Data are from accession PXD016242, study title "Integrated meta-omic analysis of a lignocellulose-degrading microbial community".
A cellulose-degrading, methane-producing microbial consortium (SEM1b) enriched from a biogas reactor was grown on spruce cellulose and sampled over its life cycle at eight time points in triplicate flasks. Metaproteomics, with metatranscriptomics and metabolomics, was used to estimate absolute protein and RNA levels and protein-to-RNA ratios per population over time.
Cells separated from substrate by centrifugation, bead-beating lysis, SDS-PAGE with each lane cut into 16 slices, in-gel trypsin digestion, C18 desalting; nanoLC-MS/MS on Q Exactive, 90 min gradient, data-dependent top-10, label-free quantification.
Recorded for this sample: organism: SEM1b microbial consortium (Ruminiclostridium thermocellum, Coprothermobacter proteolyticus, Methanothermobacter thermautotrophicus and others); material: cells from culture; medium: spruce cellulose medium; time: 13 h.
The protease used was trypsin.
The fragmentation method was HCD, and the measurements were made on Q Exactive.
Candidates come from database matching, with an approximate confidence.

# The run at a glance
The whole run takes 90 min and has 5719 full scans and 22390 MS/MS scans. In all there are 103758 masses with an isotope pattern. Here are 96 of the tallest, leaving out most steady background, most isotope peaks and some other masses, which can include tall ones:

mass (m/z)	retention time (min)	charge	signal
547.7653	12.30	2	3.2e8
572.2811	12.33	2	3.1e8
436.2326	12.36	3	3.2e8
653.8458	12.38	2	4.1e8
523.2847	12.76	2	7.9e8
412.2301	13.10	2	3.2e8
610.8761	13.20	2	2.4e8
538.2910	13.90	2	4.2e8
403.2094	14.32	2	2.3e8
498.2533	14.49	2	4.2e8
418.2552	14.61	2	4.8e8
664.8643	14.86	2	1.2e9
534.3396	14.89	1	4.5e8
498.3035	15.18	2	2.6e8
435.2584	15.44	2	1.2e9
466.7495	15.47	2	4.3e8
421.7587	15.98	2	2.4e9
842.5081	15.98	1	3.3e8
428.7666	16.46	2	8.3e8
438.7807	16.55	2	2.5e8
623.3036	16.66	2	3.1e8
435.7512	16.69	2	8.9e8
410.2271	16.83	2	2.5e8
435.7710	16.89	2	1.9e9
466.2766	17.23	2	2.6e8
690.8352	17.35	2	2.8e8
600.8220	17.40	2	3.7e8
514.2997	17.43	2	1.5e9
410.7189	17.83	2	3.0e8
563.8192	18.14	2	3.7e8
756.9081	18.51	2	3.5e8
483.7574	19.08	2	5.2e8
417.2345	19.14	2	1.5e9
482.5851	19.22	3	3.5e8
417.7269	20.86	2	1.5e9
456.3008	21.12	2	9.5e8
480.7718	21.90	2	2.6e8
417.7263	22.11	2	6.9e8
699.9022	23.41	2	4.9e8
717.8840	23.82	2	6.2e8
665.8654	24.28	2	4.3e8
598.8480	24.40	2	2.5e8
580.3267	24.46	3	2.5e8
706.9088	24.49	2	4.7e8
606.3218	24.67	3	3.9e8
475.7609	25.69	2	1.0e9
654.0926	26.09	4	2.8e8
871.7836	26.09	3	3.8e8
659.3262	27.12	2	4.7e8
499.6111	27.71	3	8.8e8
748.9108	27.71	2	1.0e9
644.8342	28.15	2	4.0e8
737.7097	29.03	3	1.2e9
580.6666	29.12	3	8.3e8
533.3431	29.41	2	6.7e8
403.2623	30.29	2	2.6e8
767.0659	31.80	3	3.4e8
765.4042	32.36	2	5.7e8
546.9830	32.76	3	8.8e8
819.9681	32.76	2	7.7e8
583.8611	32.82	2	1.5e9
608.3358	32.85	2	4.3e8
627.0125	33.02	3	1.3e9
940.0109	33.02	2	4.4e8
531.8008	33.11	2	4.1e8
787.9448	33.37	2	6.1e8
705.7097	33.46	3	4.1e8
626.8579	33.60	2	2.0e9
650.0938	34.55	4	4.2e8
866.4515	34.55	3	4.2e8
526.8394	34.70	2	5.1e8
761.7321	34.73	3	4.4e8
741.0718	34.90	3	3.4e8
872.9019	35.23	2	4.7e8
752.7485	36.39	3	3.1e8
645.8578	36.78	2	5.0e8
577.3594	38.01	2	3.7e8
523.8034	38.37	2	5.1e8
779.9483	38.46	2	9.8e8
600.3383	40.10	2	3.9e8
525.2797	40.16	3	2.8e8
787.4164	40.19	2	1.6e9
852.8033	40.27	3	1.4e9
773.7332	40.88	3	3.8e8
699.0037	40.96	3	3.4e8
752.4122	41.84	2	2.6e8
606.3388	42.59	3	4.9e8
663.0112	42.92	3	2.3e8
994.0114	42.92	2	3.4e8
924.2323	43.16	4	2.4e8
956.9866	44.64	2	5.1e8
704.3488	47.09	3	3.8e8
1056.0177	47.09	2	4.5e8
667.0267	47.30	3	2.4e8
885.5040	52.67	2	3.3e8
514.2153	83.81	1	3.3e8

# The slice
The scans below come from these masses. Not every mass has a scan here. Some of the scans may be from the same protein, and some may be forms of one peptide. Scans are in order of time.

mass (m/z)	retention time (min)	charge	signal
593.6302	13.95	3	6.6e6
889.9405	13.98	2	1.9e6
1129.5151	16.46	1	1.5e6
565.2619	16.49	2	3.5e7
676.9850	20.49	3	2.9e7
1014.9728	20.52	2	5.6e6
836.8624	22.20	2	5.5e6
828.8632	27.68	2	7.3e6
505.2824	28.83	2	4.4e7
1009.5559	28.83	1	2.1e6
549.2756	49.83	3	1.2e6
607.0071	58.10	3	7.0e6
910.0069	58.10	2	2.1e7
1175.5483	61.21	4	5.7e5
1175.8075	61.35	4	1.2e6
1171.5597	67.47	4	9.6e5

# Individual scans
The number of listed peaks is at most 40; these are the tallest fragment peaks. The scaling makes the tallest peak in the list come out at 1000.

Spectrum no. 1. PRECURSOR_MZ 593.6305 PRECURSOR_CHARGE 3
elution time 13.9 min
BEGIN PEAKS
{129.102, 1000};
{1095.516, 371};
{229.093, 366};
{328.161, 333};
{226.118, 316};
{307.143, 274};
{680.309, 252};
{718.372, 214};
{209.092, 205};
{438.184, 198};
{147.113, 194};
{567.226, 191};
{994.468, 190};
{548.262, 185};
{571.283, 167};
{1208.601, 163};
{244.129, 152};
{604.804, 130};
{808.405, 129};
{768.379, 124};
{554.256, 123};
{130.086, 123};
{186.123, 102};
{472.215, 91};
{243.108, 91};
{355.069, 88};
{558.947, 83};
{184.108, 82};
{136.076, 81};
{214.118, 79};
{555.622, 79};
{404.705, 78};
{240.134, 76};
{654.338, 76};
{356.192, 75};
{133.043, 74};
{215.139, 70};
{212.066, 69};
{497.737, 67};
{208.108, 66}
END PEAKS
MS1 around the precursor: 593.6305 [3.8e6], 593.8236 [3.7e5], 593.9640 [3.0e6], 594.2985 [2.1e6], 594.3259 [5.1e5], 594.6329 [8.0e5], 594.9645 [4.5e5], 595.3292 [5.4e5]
Interpretation: DKNNVITGEKLEMC[+57.0215]K
Match confidence: firm
Explained peaks:
y1-H2O	129.10
y1-NH3	130.09
imm. C(cam)	133.04
y1	147.11
int(NV-CO)	186.12
int(NV)	214.12
int(IT)	215.14
b2-H2O	226.12
int(NN)	229.09
b2	244.13
y2	307.14
int(NNV)	328.16
y6++	404.71
y3	438.18
b4	472.22
y8++	497.74
y9++	548.26
b5-NH3	554.26
y4	567.23
b5	571.28
y10++	604.80
y11++	654.34
y5	680.31
y13++	768.38
y6	808.41
y8	994.47
y9	1095.52
y10	1208.60

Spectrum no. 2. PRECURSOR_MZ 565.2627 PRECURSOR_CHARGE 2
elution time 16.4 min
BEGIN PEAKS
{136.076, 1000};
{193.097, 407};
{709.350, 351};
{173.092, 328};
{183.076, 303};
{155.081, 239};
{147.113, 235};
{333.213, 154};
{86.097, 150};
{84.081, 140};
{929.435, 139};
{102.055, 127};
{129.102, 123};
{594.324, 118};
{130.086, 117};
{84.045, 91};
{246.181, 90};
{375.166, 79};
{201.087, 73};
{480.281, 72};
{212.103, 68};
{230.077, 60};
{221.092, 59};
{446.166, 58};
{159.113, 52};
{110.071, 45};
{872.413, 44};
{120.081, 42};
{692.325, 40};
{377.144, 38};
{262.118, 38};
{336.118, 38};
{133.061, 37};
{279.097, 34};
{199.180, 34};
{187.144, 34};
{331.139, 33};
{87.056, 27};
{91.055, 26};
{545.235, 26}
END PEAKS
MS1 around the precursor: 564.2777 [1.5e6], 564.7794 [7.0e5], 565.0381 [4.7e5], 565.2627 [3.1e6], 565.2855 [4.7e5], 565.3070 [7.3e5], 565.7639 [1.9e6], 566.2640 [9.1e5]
Interpretation: EAGYDNFSVK
Match confidence: firm
Explained peaks:
imm. E-H2O	84.05
imm. K-NH3	84.08
imm. N	87.06
a1	102.06
imm. F	120.08
y1-H2O	129.10
y1-NH3	130.09
imm. Y	136.08
y1	147.11
a2	173.09
b2-H2O	183.08
int(GY-CO)	193.10
b2	201.09
int(GY)	221.09
int(DN)	230.08
y2	246.18
int(NF)	262.12
int(YD)	279.10
y3	333.21
int(GYD)	336.12
int(DNF)	377.14
y4	480.28
y5	594.32
y6-NH3	692.33
y6	709.35
y7	872.41
y8	929.44

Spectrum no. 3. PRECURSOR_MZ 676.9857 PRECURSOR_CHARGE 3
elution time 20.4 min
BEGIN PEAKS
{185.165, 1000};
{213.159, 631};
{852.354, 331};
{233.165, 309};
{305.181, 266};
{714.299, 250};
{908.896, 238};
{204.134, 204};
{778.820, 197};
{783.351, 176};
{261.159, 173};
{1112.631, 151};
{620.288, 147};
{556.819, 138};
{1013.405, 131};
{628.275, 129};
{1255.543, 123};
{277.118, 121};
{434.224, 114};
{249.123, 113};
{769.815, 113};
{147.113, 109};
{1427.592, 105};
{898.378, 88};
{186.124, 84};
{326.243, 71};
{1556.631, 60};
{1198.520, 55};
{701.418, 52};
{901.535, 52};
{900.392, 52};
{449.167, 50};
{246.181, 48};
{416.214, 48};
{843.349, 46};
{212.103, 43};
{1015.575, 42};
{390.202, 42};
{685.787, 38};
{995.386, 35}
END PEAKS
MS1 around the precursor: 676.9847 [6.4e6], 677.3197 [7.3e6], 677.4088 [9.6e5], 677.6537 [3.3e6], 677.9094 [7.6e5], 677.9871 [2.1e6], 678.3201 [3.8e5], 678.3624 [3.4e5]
Interpretation: LVIFEGDGGKDDYGEETGK
Match confidence: firm
Explained peaks:
y1	147.11
a2	185.17
y2-H2O	186.12
y2	204.13
b2	213.16
int(IF-CO)	233.17
int(FE-CO)	249.12
int(IF)	261.16
int(FE)	277.12
y3	305.18
b3	326.24
int(IFE)	390.20
y4-H2O	416.21
y4	434.22
int(FEGD)	449.17
y6	620.29
y12++	628.28
y13++	685.79
y14++	714.30
y15-H2O++	769.82
y15++	778.82
y7	783.35
y16-H2O++	843.35
y16++	852.35
y8	898.38
y17-NH3++	900.39
y17++	908.90
y9-H2O	995.39
y9	1013.41
y11	1198.52
y12	1255.54
y14	1427.59
y15	1556.63

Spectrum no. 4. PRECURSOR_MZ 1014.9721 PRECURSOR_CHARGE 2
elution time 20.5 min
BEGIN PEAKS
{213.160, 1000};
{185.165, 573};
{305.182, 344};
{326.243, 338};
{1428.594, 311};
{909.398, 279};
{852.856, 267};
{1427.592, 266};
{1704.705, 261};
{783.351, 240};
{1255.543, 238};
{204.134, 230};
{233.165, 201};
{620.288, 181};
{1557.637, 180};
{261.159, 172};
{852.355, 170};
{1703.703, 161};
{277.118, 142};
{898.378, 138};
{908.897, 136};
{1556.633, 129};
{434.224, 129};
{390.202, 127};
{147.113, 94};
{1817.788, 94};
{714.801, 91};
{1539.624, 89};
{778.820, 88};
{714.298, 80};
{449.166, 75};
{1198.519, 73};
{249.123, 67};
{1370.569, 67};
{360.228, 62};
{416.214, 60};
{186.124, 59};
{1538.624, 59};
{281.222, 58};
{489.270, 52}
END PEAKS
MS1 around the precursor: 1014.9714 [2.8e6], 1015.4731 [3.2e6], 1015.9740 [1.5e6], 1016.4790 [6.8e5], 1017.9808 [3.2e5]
The same neutral mass as scan 3, in a different charge state and at about the same time. Shared peaks include that scan's y11, y12, y14, y14++, y15, y15++, y16++ and y17++.
Interpretation: LVIFEGDGGKDDYGEETGK
Match confidence: firm
Explained peaks:
y1	147.11
a2	185.17
y2-H2O	186.12
y2	204.13
b2	213.16
int(IF-CO)	233.17
int(FE-CO)	249.12
int(IF)	261.16
int(FE)	277.12
y3	305.18
b3	326.24
int(VIF)	360.23
int(IFE)	390.20
y4-H2O	416.21
y4	434.22
int(FEGD)	449.17
int(VIFE)	489.27
y6	620.29
y14++	714.30
y14++ M+1	714.80
y15++	778.82
y7	783.35
y16++	852.36
y16++ M+1	852.86
y8	898.38
y17++	908.90
y17++ M+1	909.40
y11	1198.52
y12	1255.54
y13	1370.57
y14	1427.59
y14 M+1	1428.59
y15-H2O	1538.62
y15-H2O M+1	1539.62
y15	1556.63
y15 M+1	1557.64
y16	1703.70
y16 M+1	1704.71

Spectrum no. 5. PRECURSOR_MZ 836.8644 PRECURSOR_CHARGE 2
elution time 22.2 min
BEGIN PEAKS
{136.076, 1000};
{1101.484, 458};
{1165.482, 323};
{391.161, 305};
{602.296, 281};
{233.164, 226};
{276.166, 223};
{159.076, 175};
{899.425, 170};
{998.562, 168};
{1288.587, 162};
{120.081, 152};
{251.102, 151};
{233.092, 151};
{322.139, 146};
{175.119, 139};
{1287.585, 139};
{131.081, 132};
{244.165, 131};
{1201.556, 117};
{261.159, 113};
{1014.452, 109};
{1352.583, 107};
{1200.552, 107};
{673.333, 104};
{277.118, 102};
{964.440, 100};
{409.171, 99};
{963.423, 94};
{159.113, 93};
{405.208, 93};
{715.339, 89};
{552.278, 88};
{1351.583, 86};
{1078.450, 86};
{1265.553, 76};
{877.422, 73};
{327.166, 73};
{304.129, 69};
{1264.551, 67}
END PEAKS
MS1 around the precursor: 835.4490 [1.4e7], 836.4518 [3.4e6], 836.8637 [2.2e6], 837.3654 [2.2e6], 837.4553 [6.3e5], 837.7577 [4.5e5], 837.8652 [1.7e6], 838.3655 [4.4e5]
Interpretation: SAYSVSDTM[+15.9949]YFETR
Match confidence: firm
Explained peaks:
imm. F	120.08
a2	131.08
imm. Y	136.08
b2	159.08
y1	175.12
int(YS-H2O)	233.09
int(YS)	251.10
y2	276.17
int(FE)	277.12
b3-H2O	304.13
b3	322.14
b4-H2O	391.16
y3	405.21
b4	409.17
y4	552.28
y5	715.34
y7-CH4SO	899.43
y7	963.42
y8-CH4SO	1014.45
y8	1078.45
y9-CH4SO	1101.48
y9	1165.48
y10-CH4SO	1200.55
y10-CH4SO M+1	1201.56
y10	1264.55
y10 M+1	1265.55
y11-CH4SO	1287.59
y11-CH4SO M+1	1288.59
y11	1351.58
y11 M+1	1352.58

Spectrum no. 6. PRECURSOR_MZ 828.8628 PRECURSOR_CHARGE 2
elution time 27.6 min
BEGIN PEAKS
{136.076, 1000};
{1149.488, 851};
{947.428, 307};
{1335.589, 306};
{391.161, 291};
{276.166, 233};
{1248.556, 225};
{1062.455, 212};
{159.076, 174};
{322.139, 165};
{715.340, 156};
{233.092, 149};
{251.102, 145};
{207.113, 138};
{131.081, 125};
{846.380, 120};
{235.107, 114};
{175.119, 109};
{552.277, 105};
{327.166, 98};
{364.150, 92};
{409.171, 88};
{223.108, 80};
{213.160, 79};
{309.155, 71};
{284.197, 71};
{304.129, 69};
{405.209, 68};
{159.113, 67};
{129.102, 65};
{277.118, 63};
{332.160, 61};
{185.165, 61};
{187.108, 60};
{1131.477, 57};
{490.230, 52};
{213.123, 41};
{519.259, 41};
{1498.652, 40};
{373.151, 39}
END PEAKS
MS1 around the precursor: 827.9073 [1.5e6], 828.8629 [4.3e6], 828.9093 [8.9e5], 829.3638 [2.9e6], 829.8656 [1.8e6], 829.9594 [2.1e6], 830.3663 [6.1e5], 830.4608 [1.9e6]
Relative to scan 5, the neutral mass is about 16.00 Da lighter. The peaks in common include scan 5's b2, b3, b4, y1, y2, y3, y4 and y5. Shifted by that mass: scan 5's y7 to 947.43, y8 to 1062.46, y9 to 1149.49, y10 to 1248.56, y11 to 1335.59.
Interpretation: SAYSVSDTMYFETR
Match confidence: firm
Explained peaks:
a2	131.08
imm. Y	136.08
b2	159.08
int(SV-CO)	159.11
y1	175.12
int(SV)	187.11
int(AY-CO)	207.11
int(YS-CO)	223.11
int(YS-H2O)	233.09
int(AY)	235.11
int(YS)	251.10
y2	276.17
int(FE)	277.12
b3-H2O	304.13
b3	322.14
b4-H2O	391.16
y3	405.21
b4	409.17
b5-H2O	490.23
y4	552.28
y5	715.34
y6	846.38
y7	947.43
y8	1062.46
y9-H2O	1131.48
y9	1149.49
y10	1248.56
y11	1335.59
y12	1498.65

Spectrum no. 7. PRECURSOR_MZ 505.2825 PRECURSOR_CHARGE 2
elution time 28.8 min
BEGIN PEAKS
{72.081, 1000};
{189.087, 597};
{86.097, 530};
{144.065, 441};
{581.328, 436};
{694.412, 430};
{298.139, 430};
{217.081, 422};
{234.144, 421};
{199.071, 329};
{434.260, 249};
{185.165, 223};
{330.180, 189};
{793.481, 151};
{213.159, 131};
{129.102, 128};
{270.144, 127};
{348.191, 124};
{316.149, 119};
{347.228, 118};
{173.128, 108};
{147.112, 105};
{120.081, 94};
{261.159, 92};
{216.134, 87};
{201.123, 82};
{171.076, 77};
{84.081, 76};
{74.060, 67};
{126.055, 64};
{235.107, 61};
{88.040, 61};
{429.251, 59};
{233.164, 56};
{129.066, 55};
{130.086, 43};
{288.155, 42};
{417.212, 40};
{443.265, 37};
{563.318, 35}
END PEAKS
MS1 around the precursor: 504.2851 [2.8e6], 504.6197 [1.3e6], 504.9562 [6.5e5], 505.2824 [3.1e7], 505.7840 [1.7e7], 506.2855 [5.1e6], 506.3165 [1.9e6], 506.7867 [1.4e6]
Interpretation: DTVIFSISK
Match confidence: firm
Explained peaks:
imm. V	72.08
imm. T	74.06
imm. K-NH3	84.08
imm. L/I	86.10
a1	88.04
imm. F	120.08
y1-H2O	129.10
y1-NH3	130.09
y1	147.11
int(TV-CO)	173.13
int(VI-CO)	185.17
a2	189.09
b2-H2O	199.07
int(TV)	201.12
int(VI)	213.16
y2-H2O	216.13
b2	217.08
int(IF-CO)	233.16
y2	234.14
int(FS)	235.11
int(IF)	261.16
a3	288.16
b3-H2O	298.14
b3	316.15
int(IFS-H2O)	330.18
y3	347.23
int(IFS)	348.19
y4	434.26
y5-H2O	563.32
y5	581.33
y6	694.41
y7	793.48

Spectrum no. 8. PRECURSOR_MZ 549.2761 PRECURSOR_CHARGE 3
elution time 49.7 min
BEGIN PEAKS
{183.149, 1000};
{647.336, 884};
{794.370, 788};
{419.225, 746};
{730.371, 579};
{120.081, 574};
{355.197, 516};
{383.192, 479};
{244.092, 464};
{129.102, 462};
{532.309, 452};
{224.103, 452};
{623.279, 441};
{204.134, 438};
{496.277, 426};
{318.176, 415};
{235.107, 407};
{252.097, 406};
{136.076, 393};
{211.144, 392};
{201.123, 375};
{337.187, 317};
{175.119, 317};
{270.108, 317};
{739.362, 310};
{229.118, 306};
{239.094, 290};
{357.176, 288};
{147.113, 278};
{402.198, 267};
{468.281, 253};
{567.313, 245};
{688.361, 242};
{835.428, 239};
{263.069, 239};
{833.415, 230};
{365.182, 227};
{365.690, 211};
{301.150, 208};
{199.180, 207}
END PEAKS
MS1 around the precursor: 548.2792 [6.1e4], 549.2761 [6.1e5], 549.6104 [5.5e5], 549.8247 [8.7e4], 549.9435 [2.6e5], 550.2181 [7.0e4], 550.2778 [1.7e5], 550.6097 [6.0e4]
Interpretation: no peptide assigned

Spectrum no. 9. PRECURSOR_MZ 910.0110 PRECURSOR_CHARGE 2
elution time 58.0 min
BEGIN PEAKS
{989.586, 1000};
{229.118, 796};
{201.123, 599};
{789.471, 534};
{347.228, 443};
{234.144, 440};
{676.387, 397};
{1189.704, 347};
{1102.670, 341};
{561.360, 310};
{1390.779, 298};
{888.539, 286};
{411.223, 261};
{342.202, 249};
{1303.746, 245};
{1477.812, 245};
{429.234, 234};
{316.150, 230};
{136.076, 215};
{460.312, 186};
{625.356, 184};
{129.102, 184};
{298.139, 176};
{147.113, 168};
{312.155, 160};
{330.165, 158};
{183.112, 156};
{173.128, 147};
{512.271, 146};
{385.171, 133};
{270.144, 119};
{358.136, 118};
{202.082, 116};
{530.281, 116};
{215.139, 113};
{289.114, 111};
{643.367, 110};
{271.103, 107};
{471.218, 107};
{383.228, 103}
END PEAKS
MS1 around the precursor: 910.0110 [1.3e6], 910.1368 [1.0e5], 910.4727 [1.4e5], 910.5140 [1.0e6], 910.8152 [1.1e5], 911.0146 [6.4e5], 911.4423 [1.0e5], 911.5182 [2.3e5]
Interpretation: LDLSSNSITVIDTILSK
Match confidence: firm
Explained peaks:
y1-H2O	129.10
y1	147.11
a2	201.12
int(SN)	202.08
int(IT)	215.14
b2	229.12
y2	234.14
int(SSN-H2O)	271.10
int(SSN)	289.11
int(DLS-H2O)	298.14
int(IDT-H2O)	312.16
int(DLS)	316.15
int(IDT)	330.17
b3	342.20
y3	347.23
b4-H2O	411.22
b4	429.23
y4	460.31
y5	561.36
y12-H2O++	643.37
y6	676.39
y7	789.47
y8	888.54
y9	989.59
y10	1102.67
y11	1189.70
y12	1303.75
y13	1390.78
y14	1477.81

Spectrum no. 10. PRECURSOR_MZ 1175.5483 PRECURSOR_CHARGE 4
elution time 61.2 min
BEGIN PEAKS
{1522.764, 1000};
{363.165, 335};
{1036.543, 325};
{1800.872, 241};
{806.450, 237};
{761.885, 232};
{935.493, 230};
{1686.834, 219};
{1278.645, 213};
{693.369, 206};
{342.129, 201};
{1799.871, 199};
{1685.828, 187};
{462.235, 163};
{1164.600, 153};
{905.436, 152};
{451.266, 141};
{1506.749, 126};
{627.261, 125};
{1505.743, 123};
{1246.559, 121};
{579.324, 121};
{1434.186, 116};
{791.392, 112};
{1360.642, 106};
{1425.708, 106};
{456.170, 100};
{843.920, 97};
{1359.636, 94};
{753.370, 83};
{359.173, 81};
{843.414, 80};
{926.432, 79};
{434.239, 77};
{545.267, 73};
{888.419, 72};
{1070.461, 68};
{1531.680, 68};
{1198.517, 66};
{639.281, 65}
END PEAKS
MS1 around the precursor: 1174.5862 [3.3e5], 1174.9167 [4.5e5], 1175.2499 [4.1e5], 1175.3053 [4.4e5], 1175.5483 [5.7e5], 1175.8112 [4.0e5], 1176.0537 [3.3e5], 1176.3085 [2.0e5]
Interpretation: YQAVSLENPEDIGDVSEQQFSSIM[+15.9949]TLNYPFNQTELNQYLR isolated at M+2
Match confidence: speculative
Competing matches: YQAVSLENPEDIGDVSEQQ[+0.9840]FSSIM[+15.9949]TLNYPFNQTELNQYLR isolated at M+1 - speculative; YQAVSLENPEDIGDVSEQ[+0.9840]QFSSIM[+15.9949]TLNYPFNQTELNQYLR isolated at M+1 - speculative; YQAVSLENPEDIGDVSEQQFSSIM[+15.9949]TLN[+0.9840]YPFNQTELNQYLR isolated at M+1 - speculative
Explained peaks (first sequence):
int(PED)	342.13
int(PFN)	359.17
b3	363.17
y3-NH3	434.24
y3	451.27
int(NPED)	456.17
b4	462.24
y4	579.32
int(PEDIGD)	627.26
y5	693.37
y12-NH3++	753.37
y12++	761.89
b7	791.39
y6	806.45
y13++	843.41
y13++ M+1	843.92
b8	905.44
y7	935.49
y8	1036.54
y9	1164.60
b11	1246.56
y10	1278.65
b12	1359.64
b12 M+1	1360.64
y11	1425.71
y12-NH3	1505.74
y12-NH3 M+1	1506.75
y12	1522.76
b14	1531.68
y13	1685.83
y13 M+1	1686.83
y14	1799.87
y14 M+1	1800.87

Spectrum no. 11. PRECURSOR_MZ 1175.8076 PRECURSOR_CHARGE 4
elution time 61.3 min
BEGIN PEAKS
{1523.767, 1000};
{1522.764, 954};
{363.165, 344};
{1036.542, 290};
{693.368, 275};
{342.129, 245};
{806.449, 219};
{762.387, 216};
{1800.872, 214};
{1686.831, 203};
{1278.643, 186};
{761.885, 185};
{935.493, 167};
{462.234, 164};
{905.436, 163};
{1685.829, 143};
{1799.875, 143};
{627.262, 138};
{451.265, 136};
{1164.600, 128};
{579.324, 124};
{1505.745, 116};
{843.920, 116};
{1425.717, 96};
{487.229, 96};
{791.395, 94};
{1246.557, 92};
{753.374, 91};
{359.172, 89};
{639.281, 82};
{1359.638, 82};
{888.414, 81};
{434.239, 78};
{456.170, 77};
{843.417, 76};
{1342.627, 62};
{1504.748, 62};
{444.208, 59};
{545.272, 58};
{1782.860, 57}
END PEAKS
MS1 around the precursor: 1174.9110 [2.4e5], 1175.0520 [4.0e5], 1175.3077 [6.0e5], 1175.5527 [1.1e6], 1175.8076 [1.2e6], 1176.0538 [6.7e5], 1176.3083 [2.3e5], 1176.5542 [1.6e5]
Interpretation: YQAVSLENPEDIGDVSEQQFSSIM[+15.9949]TLNYPFNQTELNQYLR isolated at M+3
Match confidence: fair
Explained peaks:
int(PED)	342.13
int(PFN)	359.17
b3	363.17
y3-NH3	434.24
int(SLEN)	444.21
y3	451.27
int(NPED)	456.17
b4	462.23
int(PFNQ)	487.23
y4	579.32
int(PEDIGD)	627.26
y5	693.37
y12-NH3++	753.37
y12++	761.89
y12++ M+1	762.39
b7	791.40
y6	806.45
y13++	843.42
y13++ M+1	843.92
b8-NH3	888.41
b8	905.44
y7	935.49
y8	1036.54
y9	1164.60
b11	1246.56
y10	1278.64
b12-NH3	1342.63
b12	1359.64
y11	1425.72
y12-H2O	1504.75
y12-NH3	1505.75
y12	1522.76
y12 M+1	1523.77
y13	1685.83
y13 M+1	1686.83
y14	1799.88
y14 M+1	1800.87

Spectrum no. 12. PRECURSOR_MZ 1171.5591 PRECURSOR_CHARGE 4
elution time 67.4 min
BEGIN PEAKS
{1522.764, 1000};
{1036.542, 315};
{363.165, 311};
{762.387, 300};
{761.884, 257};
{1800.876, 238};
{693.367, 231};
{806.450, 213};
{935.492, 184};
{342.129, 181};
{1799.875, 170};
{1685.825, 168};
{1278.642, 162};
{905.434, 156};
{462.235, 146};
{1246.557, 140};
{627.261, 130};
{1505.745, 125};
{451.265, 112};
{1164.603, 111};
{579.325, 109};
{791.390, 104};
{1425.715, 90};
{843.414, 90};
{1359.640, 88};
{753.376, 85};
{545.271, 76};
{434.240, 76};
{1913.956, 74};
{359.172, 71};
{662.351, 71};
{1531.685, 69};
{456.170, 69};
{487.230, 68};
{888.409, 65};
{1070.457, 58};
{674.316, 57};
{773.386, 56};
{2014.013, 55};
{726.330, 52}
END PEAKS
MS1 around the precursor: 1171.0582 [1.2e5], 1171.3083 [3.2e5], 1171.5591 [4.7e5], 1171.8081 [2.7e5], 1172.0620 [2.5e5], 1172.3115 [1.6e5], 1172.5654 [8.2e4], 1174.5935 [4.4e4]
Interpretation: YQAVSLENPEDIGDVSEQQFSSIMTLNYPFNQTELNQYLR isolated at M+2
Match confidence: good
Explained peaks:
int(PED)	342.13
int(PFN)	359.17
b3	363.17
y3-NH3	434.24
y3	451.27
int(NPED)	456.17
b4	462.24
int(PFNQ)	487.23
y4	579.33
int(PEDIGD)	627.26
b6	662.35
y5	693.37
y12-NH3++	753.38
y12++	761.88
y12++ M+1	762.39
b7-H2O	773.39
b7	791.39
y6	806.45
y13++	843.41
b8-NH3	888.41
b8	905.43
y7	935.49
y8	1036.54
y9	1164.60
b11	1246.56
y10	1278.64
b12	1359.64
y11	1425.72
y12-NH3	1505.75
y12	1522.76
b14	1531.69
y13	1685.83
y14	1799.88
y14 M+1	1800.88
y16	2014.01

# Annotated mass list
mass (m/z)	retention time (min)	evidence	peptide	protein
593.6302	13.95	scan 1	DKNNVITGEKLEMC[+57.0215]K	Prolow-density lipoprotein receptor-related protein 1-like beta-propeller domain-containing protein (A3DI45)
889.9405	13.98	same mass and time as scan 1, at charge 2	DKNNVITGEKLEMC[+57.0215]K	Prolow-density lipoprotein receptor-related protein 1-like beta-propeller domain-containing protein (A3DI45)
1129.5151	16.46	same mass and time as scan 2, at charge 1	EAGYDNFSVK	Prolow-density lipoprotein receptor-related protein 1-like beta-propeller domain-containing protein (A3DI45)
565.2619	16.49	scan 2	EAGYDNFSVK	Prolow-density lipoprotein receptor-related protein 1-like beta-propeller domain-containing protein (A3DI45)
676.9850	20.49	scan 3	LVIFEGDGGKDDYGEETGK	Prolow-density lipoprotein receptor-related protein 1-like beta-propeller domain-containing protein (A3DI45)
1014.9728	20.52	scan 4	LVIFEGDGGKDDYGEETGK	Prolow-density lipoprotein receptor-related protein 1-like beta-propeller domain-containing protein (A3DI45)
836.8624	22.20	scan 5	SAYSVSDTM[+15.9949]YFETR	Prolow-density lipoprotein receptor-related protein 1-like beta-propeller domain-containing protein (A3DI45)
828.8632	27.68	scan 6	SAYSVSDTMYFETR	Prolow-density lipoprotein receptor-related protein 1-like beta-propeller domain-containing protein (A3DI45)
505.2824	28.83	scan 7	DTVIFSISK	Prolow-density lipoprotein receptor-related protein 1-like beta-propeller domain-containing protein (A3DI45)
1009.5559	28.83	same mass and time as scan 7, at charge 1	DTVIFSISK	Prolow-density lipoprotein receptor-related protein 1-like beta-propeller domain-containing protein (A3DI45)
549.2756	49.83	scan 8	unassigned	-
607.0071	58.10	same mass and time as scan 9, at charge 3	LDLSSNSITVIDTILSK	Prolow-density lipoprotein receptor-related protein 1-like beta-propeller domain-containing protein (A3DI45)
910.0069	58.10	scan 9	LDLSSNSITVIDTILSK	Prolow-density lipoprotein receptor-related protein 1-like beta-propeller domain-containing protein (A3DI45)
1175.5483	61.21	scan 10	YQAVSLENPEDIGDVSEQQFSSIM[+15.9949]TLNYPFNQTELNQYLR isolated at M+2 (uncertain)	Prolow-density lipoprotein receptor-related protein 1-like beta-propeller domain-containing protein (A3DI45)
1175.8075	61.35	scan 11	YQAVSLENPEDIGDVSEQQFSSIM[+15.9949]TLNYPFNQTELNQYLR isolated at M+3 (uncertain)	Prolow-density lipoprotein receptor-related protein 1-like beta-propeller domain-containing protein (A3DI45), if the peptide is right
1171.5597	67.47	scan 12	YQAVSLENPEDIGDVSEQQFSSIMTLNYPFNQTELNQYLR isolated at M+2	Prolow-density lipoprotein receptor-related protein 1-like beta-propeller domain-containing protein (A3DI45)

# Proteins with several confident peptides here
- Scans 1, 2, 3, 4, 5, 6, 7, 9, 10 and 12: 7 peptides of Prolow-density lipoprotein receptor-related protein 1-like beta-propeller domain-containing protein (Cthe_2422, A3DI45, Acetivibrio thermocellus). These scans cover residues 176-194, 199-262, 269-277 and 324-355 of its 357 residues. Scan 11 may belong here too.